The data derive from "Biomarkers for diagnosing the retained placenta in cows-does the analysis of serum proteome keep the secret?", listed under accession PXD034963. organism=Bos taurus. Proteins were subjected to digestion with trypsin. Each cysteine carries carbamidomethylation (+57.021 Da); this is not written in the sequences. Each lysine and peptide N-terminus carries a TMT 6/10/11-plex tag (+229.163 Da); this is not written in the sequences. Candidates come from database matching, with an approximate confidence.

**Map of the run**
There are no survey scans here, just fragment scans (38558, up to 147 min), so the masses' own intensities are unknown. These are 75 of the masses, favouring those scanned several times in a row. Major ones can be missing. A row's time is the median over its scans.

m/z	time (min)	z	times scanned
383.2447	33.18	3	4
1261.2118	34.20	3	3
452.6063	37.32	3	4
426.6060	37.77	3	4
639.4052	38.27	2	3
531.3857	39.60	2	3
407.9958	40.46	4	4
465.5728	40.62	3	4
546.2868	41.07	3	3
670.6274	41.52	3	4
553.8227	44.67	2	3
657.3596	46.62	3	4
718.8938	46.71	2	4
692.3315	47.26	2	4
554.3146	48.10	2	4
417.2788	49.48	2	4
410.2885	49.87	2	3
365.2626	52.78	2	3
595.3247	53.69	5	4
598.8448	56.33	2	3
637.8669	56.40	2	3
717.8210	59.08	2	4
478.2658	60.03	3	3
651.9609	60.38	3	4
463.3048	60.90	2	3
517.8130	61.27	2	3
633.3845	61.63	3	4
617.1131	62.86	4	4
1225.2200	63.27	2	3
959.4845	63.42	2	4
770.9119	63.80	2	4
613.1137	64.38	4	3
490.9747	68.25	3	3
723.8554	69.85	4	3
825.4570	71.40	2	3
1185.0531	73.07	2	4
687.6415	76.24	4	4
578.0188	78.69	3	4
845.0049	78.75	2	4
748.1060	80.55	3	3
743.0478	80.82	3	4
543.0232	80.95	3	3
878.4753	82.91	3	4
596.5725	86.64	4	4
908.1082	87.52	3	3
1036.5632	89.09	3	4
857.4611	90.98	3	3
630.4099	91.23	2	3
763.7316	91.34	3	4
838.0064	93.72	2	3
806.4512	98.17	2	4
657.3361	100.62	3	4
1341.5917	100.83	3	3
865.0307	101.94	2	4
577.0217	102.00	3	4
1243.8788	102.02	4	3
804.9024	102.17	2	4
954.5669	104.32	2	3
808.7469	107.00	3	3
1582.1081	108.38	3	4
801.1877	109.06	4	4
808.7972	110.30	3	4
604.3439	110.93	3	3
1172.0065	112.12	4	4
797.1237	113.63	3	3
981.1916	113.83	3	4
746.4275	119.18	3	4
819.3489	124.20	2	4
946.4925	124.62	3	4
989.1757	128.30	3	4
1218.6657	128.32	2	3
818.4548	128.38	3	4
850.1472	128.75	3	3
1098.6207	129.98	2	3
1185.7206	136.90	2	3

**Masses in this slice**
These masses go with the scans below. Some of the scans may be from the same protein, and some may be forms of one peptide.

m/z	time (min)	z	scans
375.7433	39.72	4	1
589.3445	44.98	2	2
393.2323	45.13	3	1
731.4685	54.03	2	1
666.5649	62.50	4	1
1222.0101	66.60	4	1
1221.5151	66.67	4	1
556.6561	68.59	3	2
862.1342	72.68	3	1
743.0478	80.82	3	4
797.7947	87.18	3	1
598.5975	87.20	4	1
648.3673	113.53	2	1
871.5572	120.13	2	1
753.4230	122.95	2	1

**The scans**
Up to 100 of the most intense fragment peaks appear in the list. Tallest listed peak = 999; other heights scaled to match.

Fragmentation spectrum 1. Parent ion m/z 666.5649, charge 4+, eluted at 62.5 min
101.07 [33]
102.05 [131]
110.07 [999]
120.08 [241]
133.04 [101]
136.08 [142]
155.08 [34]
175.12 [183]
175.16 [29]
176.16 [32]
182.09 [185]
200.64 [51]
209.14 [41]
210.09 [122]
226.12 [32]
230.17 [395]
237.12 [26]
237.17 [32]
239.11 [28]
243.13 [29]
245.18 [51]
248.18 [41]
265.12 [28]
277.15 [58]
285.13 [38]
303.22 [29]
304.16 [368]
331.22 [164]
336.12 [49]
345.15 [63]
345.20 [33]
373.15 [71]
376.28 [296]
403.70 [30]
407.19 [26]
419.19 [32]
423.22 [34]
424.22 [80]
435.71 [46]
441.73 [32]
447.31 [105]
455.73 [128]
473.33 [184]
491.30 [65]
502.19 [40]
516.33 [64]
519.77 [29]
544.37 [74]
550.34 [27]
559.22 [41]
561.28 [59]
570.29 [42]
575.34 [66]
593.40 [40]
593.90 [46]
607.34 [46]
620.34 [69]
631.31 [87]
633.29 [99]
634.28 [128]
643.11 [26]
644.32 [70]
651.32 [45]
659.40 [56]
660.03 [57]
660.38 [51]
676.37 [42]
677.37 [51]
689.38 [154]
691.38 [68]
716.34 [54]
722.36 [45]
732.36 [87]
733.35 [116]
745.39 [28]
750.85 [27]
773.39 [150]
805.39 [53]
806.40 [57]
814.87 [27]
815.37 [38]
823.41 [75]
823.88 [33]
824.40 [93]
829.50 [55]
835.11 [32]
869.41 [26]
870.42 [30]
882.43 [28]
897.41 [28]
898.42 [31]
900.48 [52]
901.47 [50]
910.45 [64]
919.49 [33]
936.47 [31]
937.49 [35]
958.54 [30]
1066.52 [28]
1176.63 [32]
What it could be:
* TPFNPNHTYESEFHVSQN[+0.9840]ER (confidence 98%)
Labelled peaks:
110.07 immonium H
230.17 whole tag
304.16 y2
120.08 immonium F
175.12 y1
331.22 b1
689.38 b4
136.08 immonium Y
102.05 immonium E
634.28 y5
733.35 y6
575.34 b3
561.28 b8-NH3 2+
900.48 b6
435.71 y7 2+
651.32 b9 2+
815.37 b12-NH3 2+
823.88 b12 2+
101.07 immonium Q
419.19 y3
870.42 y7
303.22 a1
897.41 b13 2+
265.12 y4-H2O 2+
814.87 b12-H2O 2+
750.85 b11-NH3 2+

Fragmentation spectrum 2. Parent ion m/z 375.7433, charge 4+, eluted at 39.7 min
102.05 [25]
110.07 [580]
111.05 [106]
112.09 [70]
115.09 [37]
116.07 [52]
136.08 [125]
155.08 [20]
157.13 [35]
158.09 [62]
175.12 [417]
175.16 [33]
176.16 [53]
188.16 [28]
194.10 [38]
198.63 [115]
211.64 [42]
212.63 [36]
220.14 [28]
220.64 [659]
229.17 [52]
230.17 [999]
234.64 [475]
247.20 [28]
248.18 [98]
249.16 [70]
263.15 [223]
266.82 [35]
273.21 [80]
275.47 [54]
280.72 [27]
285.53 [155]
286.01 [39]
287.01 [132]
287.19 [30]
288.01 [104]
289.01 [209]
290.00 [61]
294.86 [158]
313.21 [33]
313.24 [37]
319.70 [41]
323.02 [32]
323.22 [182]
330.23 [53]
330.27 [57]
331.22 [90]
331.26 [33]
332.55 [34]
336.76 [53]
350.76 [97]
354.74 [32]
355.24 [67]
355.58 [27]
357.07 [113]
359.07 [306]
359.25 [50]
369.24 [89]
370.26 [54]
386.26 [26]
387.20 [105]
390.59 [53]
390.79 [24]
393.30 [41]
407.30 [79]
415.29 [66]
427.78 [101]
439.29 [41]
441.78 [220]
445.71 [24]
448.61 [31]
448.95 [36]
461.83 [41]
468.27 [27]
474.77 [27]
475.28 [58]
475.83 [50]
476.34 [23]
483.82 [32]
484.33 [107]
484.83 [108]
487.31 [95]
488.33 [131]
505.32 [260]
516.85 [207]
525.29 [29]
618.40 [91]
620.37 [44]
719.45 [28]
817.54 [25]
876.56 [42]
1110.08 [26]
What it could be:
* THGKIEK (confidence 98%)
Labelled peaks:
230.17 whole tag
110.07 immonium H
234.64 b2 2+
505.32 y2
263.15 b3 2+
441.78 b4 2+
516.85 y5 2+
294.86 b4 3+
488.33 y4 2+
487.31 y2-H2O
618.40 y3
331.22 b1
390.59 y6 3+
359.25 y1-NH3
332.55 b5 3+
525.29 b3
468.27 b2
102.05 immonium E

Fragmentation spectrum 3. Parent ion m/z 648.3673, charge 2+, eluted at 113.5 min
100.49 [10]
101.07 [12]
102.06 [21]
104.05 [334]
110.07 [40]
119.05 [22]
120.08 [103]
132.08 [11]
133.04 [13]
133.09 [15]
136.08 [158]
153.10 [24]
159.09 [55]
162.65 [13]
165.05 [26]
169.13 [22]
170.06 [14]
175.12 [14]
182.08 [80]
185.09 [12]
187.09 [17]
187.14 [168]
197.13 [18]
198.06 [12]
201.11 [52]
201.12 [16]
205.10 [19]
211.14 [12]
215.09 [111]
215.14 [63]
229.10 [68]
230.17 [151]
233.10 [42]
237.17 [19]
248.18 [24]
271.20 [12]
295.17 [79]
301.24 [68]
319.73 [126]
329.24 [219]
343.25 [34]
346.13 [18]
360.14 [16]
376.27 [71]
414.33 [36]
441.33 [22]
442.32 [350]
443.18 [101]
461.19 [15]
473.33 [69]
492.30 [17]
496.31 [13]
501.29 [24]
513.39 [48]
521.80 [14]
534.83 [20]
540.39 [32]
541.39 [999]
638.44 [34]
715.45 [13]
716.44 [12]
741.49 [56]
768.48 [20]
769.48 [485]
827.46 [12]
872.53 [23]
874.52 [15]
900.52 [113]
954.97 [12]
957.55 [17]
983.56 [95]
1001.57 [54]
What it could be:
* VIVPMMTLY (confidence 99%)
Labelled peaks:
541.39 b3
769.48 b5
442.32 b2
104.05 immonium M
329.24 b1
187.14 int(TL-CO)
136.08 immonium Y
230.17 whole tag
900.52 b6
215.09 int(MT-H2O)
983.56 b7-H2O
182.08 y1
295.17 y2
229.10 int(PM)
301.24 a1
215.14 int(TL)
741.49 a5
1001.57 b7
201.11 int(PM-CO)
513.39 a3
233.10 int(MT)
414.33 a2
638.44 b4
872.53 a6
169.13 int(VP-CO)
205.10 int(MT-CO)
197.13 int(VP)
360.14 int(PMM)
461.19 int(PMMT)

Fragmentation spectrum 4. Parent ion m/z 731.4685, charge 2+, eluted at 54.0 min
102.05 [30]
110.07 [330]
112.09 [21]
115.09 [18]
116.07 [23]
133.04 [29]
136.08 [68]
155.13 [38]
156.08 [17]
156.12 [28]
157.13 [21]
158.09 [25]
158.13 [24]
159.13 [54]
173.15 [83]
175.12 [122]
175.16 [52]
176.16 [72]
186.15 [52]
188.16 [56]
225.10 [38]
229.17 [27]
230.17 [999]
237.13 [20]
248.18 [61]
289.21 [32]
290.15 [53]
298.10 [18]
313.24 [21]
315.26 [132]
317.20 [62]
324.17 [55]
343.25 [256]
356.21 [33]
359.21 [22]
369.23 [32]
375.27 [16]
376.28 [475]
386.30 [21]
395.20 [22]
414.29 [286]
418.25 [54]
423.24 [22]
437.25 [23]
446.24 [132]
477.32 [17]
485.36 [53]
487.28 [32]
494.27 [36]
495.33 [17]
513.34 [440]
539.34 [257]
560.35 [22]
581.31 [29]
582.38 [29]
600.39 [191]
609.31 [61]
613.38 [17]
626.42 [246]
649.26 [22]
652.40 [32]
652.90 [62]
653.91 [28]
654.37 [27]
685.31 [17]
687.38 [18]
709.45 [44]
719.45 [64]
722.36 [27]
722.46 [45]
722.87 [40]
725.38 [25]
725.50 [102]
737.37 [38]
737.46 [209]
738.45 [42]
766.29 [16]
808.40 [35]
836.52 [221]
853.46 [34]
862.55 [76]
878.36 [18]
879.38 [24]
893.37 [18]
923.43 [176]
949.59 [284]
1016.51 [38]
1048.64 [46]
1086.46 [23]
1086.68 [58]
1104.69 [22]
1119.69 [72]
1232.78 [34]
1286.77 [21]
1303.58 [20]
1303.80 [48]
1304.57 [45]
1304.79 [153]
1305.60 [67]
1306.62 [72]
What it could be:
* LAVSHVIHK (confidence 99%)
Labelled peaks:
230.17 whole tag
376.28 y1
513.34 y2
110.07 immonium H
414.29 b2
343.25 b1
626.42 y3
836.52 b6
600.39 b4
315.26 a1
862.55 y5
1119.69 y8
719.45 b5-H2O
324.17 int(VSH)
485.36 a3
722.46 precursor-H2O 2+
225.10 int(SH)
369.23 b5 2+
487.28 int(HVIH)
582.38 b4-H2O
437.25 int(SHVI)
423.24 int(VSHV)
560.35 y8 2+
395.20 int(AVSH)
386.30 a2
237.13 int(HV)
495.33 y2-H2O

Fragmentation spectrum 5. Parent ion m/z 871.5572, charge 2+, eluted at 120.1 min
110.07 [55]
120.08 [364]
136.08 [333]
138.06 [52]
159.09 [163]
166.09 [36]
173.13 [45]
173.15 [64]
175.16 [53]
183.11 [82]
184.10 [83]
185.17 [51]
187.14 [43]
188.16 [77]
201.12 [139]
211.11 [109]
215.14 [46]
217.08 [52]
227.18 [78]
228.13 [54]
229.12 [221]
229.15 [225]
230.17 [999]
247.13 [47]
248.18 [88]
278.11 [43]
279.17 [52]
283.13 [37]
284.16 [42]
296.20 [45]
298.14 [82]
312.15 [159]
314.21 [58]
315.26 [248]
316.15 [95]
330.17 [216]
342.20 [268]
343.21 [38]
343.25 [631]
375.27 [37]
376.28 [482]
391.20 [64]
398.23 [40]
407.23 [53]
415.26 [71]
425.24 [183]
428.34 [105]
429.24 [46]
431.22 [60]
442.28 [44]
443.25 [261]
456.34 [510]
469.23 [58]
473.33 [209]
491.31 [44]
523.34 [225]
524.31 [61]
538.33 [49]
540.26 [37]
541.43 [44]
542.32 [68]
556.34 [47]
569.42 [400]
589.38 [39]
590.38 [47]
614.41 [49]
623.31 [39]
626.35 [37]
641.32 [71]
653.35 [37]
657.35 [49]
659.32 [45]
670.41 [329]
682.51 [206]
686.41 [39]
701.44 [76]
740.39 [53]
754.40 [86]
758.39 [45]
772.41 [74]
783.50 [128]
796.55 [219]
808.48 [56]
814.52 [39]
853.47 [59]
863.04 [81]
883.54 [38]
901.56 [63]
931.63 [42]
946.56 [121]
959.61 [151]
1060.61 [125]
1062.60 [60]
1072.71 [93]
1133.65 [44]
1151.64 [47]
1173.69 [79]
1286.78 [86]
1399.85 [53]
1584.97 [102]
What it could be:
* LILLNYIFFK (confidence 99%)
Labelled peaks:
230.17 whole tag
343.25 b1
456.34 b2
376.28 y1
569.42 b3
120.08 immonium F
136.08 immonium Y
670.41 y3
315.26 a1
523.34 y2
796.55 b5
682.51 b4
959.61 b6
783.50 y4
1060.61 y6
946.56 y5
428.34 a2
1072.71 b7
1286.78 y8
863.04 precursor-NH3 2+
1173.69 y7
227.18 int(IL)
228.13 int(LN)
1399.85 y9
541.43 a3
278.11 int(NY)

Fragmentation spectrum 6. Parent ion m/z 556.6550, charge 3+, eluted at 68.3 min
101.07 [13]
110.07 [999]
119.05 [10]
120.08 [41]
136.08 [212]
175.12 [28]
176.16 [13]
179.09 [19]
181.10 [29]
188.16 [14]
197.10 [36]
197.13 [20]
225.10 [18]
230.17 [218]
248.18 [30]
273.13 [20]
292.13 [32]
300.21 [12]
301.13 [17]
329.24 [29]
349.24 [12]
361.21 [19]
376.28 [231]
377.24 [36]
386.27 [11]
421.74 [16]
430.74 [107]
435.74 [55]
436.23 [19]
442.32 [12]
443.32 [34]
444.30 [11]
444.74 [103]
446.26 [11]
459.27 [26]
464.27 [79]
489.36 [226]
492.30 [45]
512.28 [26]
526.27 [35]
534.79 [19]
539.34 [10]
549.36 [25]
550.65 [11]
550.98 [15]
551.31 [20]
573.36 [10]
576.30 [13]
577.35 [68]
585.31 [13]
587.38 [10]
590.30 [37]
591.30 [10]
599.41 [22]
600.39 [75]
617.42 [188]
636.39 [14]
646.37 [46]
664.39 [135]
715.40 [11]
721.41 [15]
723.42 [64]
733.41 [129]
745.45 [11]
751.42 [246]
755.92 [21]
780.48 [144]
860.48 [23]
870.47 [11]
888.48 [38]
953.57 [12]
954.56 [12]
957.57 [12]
What it could be:
* FSISSHYQLK (confidence 99%)
Labelled peaks:
110.07 immonium H
751.42 b5
376.28 y1
489.36 y2
230.17 whole tag
136.08 immonium Y
617.42 y3
780.48 y4
664.39 b4
733.41 b5-H2O
444.74 b6 2+
464.27 b2
600.39 y3-NH3
577.35 b3
723.42 a5
435.74 b6-H2O 2+
120.08 immonium F
888.48 b6
590.30 b8 2+
197.10 int(SH-CO)
377.24 b1
526.27 b7 2+
292.13 int(YQ)
459.27 y5 2+
549.36 a3
860.48 a6
599.41 y3-H2O
273.13 int(HY-CO)
551.31 precursor-NH3 3+ isotope
225.10 int(SH)
301.13 int(HY)
550.98 precursor-NH3 3+
636.39 a4
101.07 immonium Q
349.24 a1
870.47 b6-H2O
550.65 precursor-H2O 3+
446.26 b2-H2O

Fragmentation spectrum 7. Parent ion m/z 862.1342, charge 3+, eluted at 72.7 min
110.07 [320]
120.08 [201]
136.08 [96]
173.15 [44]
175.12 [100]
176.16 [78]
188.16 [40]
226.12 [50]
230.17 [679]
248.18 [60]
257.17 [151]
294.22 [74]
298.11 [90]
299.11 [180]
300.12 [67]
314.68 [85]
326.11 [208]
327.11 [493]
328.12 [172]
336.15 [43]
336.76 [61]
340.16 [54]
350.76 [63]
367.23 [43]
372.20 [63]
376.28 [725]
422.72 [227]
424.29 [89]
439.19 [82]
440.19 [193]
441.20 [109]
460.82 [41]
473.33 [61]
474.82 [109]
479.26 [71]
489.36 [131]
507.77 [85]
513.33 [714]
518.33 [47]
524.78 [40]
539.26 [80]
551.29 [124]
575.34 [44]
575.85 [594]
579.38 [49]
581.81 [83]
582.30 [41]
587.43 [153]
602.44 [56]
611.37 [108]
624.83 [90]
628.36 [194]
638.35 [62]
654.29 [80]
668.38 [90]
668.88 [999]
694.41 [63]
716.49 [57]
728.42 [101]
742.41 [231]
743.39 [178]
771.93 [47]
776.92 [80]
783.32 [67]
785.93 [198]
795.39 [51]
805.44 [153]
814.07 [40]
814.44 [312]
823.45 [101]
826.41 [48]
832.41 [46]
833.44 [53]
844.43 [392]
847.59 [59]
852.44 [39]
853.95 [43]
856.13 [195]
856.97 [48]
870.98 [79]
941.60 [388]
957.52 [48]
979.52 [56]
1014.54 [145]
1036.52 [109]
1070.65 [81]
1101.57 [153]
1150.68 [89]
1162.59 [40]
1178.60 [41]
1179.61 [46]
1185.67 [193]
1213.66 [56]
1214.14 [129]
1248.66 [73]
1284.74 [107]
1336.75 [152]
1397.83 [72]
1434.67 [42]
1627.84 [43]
What it could be:
* KIFTSDADFSGITDDHK (confidence 99%)
Labelled peaks:
668.88 b8 2+
376.28 y1
513.33 y2
230.17 whole tag
575.85 b6 2+
844.43 y5
110.07 immonium H
814.44 b11 2+
742.41 b9 2+
422.72 y5 2+
120.08 immonium F
785.93 b10 2+
856.13 precursor-H2O 3+
628.36 y3
743.39 y4
805.44 b11-H2O 2+
587.43 b1
1101.57 y8
1336.75 b8
257.17 y2 2+
1014.54 y7
551.29 y8 2+
474.82 b4 2+
1036.52 b15 2+
611.37 b7 2+
624.83 y9 2+
424.29 b3 2+
1150.68 b6
507.77 y7 2+
314.68 y3 2+
776.92 b10-H2O 2+
870.98 b12 2+
294.22 b1 2+
479.26 y6 2+
350.76 b2 2+
372.20 y4 2+
957.52 y6
518.33 b5 2+
336.15 int(FTS)

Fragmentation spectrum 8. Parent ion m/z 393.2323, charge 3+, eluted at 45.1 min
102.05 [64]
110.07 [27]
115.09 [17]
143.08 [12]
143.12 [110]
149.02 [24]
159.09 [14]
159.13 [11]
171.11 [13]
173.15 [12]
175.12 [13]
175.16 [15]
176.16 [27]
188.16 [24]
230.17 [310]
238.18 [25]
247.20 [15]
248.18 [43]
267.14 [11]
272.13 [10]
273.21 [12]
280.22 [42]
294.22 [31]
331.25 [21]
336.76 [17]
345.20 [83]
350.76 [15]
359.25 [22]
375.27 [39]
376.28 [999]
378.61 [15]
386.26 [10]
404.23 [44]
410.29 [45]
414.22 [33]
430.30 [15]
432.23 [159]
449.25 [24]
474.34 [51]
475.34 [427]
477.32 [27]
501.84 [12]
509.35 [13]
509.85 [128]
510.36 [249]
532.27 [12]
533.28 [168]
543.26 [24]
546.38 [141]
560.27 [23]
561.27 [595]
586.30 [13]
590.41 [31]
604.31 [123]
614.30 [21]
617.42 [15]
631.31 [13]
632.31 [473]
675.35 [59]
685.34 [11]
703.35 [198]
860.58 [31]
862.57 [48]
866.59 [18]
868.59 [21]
What it could be:
* DSEAAVK (confidence 99%)
Labelled peaks:
376.28 y1
561.27 b3
632.31 b4
475.34 y2
230.17 whole tag
703.35 b5
533.28 a3
432.23 b2
546.38 y3
604.31 a4
143.12 int(AV-CO)
345.20 b1
102.05 immonium E
675.35 a5
404.23 a2
414.22 b2-H2O
238.18 y2 2+
543.26 b3-H2O
359.25 y1-NH3
614.30 b4-H2O
115.09 int(AA-CO)
617.42 y4
171.11 int(AV)
143.08 int(AA)
685.34 b5-H2O

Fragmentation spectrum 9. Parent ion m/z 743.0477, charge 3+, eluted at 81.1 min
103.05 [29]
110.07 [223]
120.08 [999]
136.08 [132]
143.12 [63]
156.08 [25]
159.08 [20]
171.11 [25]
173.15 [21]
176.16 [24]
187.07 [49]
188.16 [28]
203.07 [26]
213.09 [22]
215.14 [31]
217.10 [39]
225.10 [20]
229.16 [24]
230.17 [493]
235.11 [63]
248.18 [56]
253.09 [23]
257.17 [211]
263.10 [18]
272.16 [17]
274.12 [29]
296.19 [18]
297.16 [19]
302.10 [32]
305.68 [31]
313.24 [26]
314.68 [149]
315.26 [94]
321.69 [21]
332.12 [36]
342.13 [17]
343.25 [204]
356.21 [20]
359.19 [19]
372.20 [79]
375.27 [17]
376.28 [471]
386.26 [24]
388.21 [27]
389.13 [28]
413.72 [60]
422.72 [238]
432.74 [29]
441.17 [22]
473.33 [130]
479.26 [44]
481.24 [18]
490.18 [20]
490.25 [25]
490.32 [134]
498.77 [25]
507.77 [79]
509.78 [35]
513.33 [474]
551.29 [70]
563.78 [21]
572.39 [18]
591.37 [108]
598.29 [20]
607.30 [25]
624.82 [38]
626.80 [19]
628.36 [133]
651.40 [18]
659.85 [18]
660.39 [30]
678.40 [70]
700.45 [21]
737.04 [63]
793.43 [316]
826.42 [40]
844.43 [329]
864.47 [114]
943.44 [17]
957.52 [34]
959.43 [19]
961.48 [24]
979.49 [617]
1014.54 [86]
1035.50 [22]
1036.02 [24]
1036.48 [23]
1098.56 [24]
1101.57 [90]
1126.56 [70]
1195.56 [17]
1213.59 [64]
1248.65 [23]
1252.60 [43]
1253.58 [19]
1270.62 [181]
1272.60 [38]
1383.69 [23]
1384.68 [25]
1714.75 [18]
Against scan 7, the neutral mass is about 357.26 Da lighter. Shared peaks include scan 7's y5 2+, y6, y6 2+, y7, y7 2+, y8, y8 2+ and y9 2+. Moved by the same mass: scan 7's b6 to 793.43 (b5 here), b8 to 979.49 (b7 here).
What it could be:
* IFTSDADFSGITDDHK (confidence 99%)
Labelled peaks:
120.08 immonium F
979.49 b7
230.17 whole tag
513.33 y2
376.28 y1
844.43 y5
793.43 b5
422.72 y5 2+
110.07 immonium H
257.17 y2 2+
343.25 b1
1270.62 b10
314.68 y3 2+
490.32 b2
628.36 y3
864.47 b6
591.37 b3
315.26 a1
1101.57 y8
1014.54 y7
507.77 y7 2+
372.20 y4 2+
551.29 y8 2+
678.40 b4
1126.56 b8
1213.59 b9
235.11 int(FS)
737.04 precursor-H2O 3+
143.12 int(GI-CO)
413.72 y5-H2O 2+
187.07 int(DA)
479.26 y6 2+
1252.60 b10-H2O
826.42 y5-H2O
217.10 int(FS-H2O)
624.82 y9 2+
957.52 y6
302.10 int(DAD)
215.14 int(IT)
305.68 y3-H2O 2+
660.39 b4-H2O
389.13 int(SDAD)
203.07 int(SD)
171.11 int(GI)
498.77 y7-H2O 2+
1384.68 b11 isotope
961.48 b7-H2O
253.09 int(DH)
1383.69 b11
1248.65 y9
225.10 int(DH-CO)
159.08 int(DA-CO)
359.19 int(SGIT)
263.10 int(DF)
272.16 int(GIT)

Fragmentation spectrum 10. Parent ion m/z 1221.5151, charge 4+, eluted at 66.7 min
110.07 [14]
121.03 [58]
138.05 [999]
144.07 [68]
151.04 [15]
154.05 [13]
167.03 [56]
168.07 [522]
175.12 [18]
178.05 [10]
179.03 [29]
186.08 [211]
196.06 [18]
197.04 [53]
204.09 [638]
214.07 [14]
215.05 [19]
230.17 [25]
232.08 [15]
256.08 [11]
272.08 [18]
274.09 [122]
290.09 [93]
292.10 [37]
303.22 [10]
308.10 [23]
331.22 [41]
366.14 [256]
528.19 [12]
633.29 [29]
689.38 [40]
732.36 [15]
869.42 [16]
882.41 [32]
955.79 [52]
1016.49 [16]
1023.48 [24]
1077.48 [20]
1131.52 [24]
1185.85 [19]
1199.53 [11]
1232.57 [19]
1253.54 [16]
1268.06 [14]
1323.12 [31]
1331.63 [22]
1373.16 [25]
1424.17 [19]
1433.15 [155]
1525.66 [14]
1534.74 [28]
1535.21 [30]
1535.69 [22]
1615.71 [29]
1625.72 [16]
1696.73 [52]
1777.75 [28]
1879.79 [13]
What it could be:
* TPFNPN[+2220.7674]HTYESEFHVSQNER (confidence 90%)
Labelled peaks:
138.05 oxonium HexNAc fragment
204.09 oxonium HexNAc
168.07 oxonium HexNAc-2H2O
366.14 oxonium HexHexNAc
186.08 oxonium HexNAc-H2O
1433.15 Y1 2+
274.09 oxonium NeuAc-H2O
290.09 oxonium NeuGc-H2O
144.07 oxonium HexNAc fragment
1696.73 Y4 2+
955.79 Y1 3+
331.22 b1
689.38 b4
292.10 oxonium NeuAc
633.29 y5
1615.71 Y3 2+
1534.74 Y2 2+
230.17 whole tag
1023.48 Y2 3+
1131.52 Y4 3+
308.10 oxonium NeuGc
1331.63 Y0 2+
1077.48 Y3 3+
1232.57 y10
175.12 y1
869.42 y7
1016.49 y8
1625.72 y13
732.36 y6
110.07 immonium H
528.19 oxonium Hex2HexNAc
303.22 a1

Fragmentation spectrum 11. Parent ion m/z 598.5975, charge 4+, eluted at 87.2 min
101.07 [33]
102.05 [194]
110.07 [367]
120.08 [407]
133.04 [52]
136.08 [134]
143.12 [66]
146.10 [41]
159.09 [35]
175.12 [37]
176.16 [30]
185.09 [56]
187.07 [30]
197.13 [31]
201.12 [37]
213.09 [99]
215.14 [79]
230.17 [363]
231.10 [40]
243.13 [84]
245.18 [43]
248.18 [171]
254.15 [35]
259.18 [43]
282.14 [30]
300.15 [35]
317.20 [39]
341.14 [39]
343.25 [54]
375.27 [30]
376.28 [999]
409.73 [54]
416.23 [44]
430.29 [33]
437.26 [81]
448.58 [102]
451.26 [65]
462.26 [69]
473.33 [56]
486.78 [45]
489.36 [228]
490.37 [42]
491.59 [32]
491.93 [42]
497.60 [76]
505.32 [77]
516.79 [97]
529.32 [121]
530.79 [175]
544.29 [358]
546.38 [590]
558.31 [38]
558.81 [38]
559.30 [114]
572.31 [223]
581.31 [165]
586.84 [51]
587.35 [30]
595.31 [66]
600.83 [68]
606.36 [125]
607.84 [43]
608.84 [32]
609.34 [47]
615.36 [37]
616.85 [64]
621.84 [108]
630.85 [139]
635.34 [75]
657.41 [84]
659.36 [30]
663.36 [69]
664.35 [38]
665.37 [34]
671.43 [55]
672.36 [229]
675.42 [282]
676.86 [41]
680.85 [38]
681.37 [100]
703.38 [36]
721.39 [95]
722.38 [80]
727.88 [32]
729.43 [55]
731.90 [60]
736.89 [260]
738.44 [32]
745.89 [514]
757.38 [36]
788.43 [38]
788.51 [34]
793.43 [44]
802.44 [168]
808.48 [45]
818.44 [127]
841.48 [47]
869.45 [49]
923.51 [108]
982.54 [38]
What it could be:
* LSLGAHDHTVTEILEGLK (confidence 99%)
Labelled peaks:
376.28 y1
546.38 y3
745.89 b12 2+
110.07 immonium H
230.17 whole tag
675.42 y4
736.89 b12-H2O 2+
672.36 b11-H2O 2+
489.36 y2
572.31 b9-H2O 2+
102.05 immonium E
530.79 b8 2+
802.44 b13 2+
581.31 b9 2+
630.85 b10 2+
621.84 b10-H2O 2+
923.51 b7
681.37 b11 2+
213.09 int(TE-H2O)
243.13 int(EI)
657.41 y4-H2O
215.14 int(EI-CO)
497.60 b12 3+
462.26 b7 2+
671.43 b5
343.25 b1
808.48 b6
793.43 b13-H2O 2+
245.18 y2 2+
231.10 int(TE)
201.12 int(SL)
300.15 int(LEG)
788.51 y5
430.29 b2
187.07 int(EG)
282.14 int(LEG-H2O)

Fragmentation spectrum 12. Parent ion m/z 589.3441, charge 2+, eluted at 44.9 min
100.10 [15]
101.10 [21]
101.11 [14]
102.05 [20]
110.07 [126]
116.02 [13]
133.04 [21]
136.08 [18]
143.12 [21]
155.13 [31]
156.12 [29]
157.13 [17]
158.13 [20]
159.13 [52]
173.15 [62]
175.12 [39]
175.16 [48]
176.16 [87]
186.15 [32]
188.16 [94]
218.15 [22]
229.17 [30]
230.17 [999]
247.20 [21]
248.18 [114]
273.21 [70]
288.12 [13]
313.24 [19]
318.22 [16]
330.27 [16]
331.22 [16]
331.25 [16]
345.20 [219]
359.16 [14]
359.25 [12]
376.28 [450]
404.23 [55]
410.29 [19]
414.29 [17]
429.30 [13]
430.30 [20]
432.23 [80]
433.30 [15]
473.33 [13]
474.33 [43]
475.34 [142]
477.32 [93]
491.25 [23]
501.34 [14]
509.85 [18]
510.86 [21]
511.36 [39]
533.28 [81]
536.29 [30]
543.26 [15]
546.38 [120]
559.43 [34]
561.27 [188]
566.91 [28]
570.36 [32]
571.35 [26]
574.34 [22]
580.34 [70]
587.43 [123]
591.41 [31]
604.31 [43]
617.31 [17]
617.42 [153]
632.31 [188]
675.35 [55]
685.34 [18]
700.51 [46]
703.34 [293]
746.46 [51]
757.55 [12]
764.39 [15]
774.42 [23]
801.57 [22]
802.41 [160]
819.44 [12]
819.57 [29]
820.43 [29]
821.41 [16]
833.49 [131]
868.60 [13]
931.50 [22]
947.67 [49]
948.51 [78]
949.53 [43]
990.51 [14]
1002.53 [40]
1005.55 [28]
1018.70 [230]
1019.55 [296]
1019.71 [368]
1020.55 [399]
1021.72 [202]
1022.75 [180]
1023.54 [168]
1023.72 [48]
The same neutral mass as scan 8, at another charge and at about the same time. Recurring here: scan 8's b2, b3, b4, b5, y1, y2, y3 and y4.
What it could be:
* DSEAAVK (confidence 99%)
Labelled peaks:
230.17 whole tag
376.28 y1
703.34 b5
345.20 b1
561.27 b3
632.31 b4
802.41 b6
617.42 y4
475.34 y2
833.49 y6
546.38 y3
533.28 a3
432.23 b2
580.34 precursor-H2O 2+
675.35 a5
404.23 a2
746.46 y5
604.31 a4
774.42 a6
102.05 immonium E
685.34 b5-H2O
543.26 b3-H2O
359.16 int(SEAA)
288.12 int(SEA)
359.25 y1-NH3

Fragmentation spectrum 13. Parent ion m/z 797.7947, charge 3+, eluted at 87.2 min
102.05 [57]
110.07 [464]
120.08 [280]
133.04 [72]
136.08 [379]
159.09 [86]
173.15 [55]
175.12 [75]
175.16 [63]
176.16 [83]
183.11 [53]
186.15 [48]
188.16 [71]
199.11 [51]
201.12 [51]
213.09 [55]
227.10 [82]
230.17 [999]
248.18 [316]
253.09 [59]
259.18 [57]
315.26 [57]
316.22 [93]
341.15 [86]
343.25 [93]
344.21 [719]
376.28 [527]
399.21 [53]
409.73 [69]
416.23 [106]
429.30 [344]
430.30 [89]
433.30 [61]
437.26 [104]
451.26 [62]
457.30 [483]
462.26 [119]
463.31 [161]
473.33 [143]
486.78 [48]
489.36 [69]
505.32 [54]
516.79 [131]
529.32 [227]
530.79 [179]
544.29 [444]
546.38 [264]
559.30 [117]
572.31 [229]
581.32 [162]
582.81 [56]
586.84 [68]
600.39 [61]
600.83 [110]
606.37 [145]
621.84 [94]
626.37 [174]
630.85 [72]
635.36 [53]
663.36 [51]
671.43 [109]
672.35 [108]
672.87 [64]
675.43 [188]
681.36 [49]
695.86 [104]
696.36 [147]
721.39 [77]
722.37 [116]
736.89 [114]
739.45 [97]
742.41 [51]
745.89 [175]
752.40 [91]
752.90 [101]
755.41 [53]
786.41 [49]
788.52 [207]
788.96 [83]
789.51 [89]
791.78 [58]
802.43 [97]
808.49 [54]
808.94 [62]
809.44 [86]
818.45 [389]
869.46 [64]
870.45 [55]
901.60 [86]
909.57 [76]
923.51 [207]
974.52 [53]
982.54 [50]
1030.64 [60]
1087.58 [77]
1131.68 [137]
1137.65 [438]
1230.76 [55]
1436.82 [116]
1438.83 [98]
The same neutral mass as scan 11, at another charge and at about the same time. The peaks in common include that scan's b9 2+, b10 2+, b12 2+, b13 2+, y1, y2, y3 and y4.
What it could be:
* LSLGAHDHTVTEILEGLK (confidence 99%)
Labelled peaks:
230.17 whole tag
376.28 y1
110.07 immonium H
546.38 y3
572.31 b9-H2O 2+
923.51 b7
675.43 y4
530.79 b8 2+
745.89 b12 2+
581.32 b9 2+
1131.68 y8
462.26 b7 2+
736.89 b12-H2O 2+
671.43 b5
802.43 b13 2+
621.84 b10-H2O 2+
343.25 b1
630.85 b10 2+
489.36 y2
600.39 b4
1030.64 y7
791.78 precursor-H2O 3+
315.26 a1
102.05 immonium E
1230.76 y9
808.49 b6

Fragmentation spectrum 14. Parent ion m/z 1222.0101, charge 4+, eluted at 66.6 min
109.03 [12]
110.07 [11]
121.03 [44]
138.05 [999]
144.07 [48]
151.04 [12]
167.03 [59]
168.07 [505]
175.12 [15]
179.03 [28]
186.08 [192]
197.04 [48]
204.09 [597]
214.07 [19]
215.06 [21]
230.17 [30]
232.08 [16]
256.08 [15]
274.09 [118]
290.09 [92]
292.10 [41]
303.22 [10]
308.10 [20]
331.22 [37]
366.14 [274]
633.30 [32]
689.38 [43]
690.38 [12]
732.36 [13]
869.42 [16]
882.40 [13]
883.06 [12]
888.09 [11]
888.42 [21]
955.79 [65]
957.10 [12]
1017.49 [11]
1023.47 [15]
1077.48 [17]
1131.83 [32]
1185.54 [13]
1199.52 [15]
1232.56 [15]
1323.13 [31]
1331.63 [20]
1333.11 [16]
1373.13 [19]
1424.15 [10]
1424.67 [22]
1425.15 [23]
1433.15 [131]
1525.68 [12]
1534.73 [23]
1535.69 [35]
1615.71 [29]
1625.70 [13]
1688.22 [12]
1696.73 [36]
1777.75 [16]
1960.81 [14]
What it could be:
* TPFNPN[+2220.7674]HTYESEFHVSQNER as its M+2 isotope (confidence 90%)
Labelled peaks:
138.05 oxonium HexNAc fragment
204.09 oxonium HexNAc
168.07 oxonium HexNAc-2H2O
366.14 oxonium HexHexNAc
186.08 oxonium HexNAc-H2O
1433.15 Y1 2+
274.09 oxonium NeuAc-H2O
290.09 oxonium NeuGc-H2O
955.79 Y1 3+
144.07 oxonium HexNAc fragment
689.38 b4
292.10 oxonium NeuAc
331.22 b1
1696.73 Y4 2+
633.30 y5
230.17 whole tag
1615.71 Y3 2+
1534.73 Y2 2+
888.42 b13-H2O 2+
308.10 oxonium NeuGc
1331.63 Y0 2+
1077.48 Y3 3+
869.42 y7
1777.75 Y5 2+
1232.56 y10
1023.47 Y2 3+
175.12 y1
732.36 y6
1625.70 y13
1185.54 Y5 3+
888.09 Y0 3+
110.07 immonium H
303.22 a1

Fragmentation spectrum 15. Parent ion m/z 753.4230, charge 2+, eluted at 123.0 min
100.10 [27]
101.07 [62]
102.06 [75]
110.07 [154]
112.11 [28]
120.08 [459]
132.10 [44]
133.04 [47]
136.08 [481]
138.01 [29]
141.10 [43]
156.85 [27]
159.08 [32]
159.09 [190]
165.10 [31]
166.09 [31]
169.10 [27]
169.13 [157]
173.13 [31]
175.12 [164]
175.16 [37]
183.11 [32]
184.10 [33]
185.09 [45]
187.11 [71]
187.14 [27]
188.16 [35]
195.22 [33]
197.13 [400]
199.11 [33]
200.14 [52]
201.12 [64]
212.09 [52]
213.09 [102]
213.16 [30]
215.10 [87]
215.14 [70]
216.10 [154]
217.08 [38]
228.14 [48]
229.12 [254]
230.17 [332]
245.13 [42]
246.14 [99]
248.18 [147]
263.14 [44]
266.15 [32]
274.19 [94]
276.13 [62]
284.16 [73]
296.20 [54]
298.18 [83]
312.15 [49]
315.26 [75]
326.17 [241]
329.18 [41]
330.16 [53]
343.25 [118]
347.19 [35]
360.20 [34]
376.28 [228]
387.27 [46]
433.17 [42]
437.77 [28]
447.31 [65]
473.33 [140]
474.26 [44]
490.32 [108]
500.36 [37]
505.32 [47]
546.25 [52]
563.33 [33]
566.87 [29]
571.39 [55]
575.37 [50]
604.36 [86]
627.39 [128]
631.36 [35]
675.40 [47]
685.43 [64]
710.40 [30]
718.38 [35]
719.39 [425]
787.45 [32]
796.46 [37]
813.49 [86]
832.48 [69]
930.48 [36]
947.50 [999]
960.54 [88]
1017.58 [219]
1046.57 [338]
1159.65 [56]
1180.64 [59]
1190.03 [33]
What it could be:
* LFNDLDVLTNL (confidence 99%)
Labelled peaks:
947.50 b6
120.08 immonium F
719.39 b4
1046.57 b7
230.17 whole tag
229.12 y2-NH3
343.25 b1
490.32 b2
246.14 y2
604.36 b3
315.26 a1
832.48 b5
1159.65 b8
330.16 y3-NH3
228.14 y2-H2O
132.10 y1
329.18 y3-H2O
930.48 b6-NH3
347.19 y3
787.45 y7

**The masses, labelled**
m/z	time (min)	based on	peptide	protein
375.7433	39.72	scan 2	THGKIEK	SERPINA3-7
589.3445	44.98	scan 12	DSEAAVK	SERPINA3-7
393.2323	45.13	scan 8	DSEAAVK	SERPINA3-7
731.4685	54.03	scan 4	LAVSHVIHK	SERPINA3-7
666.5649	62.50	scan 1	TPFNPNHTYESEFHVSQN[+0.9840]ER	SERPINA3-7
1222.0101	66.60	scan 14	TPFNPN[+2220.7674]HTYESEFHVSQNER as its M+2 isotope	SERPINA3-7
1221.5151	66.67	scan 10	TPFNPN[+2220.7674]HTYESEFHVSQNER	SERPINA3-7
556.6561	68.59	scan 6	FSISSHYQLK	SERPINA3-7
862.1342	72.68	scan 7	KIFTSDADFSGITDDHK	a variant or close relative of SERPINA3-7
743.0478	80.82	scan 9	IFTSDADFSGITDDHK	a variant or close relative of SERPINA3-7
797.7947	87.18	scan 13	LSLGAHDHTVTEILEGLK	SERPINA3-7
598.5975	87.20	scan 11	LSLGAHDHTVTEILEGLK	SERPINA3-7
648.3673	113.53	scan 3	VIVPMMTLY	SERPINA3-7
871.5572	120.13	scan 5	LILLNYIFFK	SERPINA3-7
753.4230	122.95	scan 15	LFNDLDVLTNL	SERPINA3-7

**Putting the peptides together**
- Scans 1, 2, 3, 4, 5, 6, 7, 8, 9, 10, 11, 12, 13, 14 and 15: 11 peptides of Serpin A3-7 (SERPINA3-7, A2I7N3) or of its close relatives.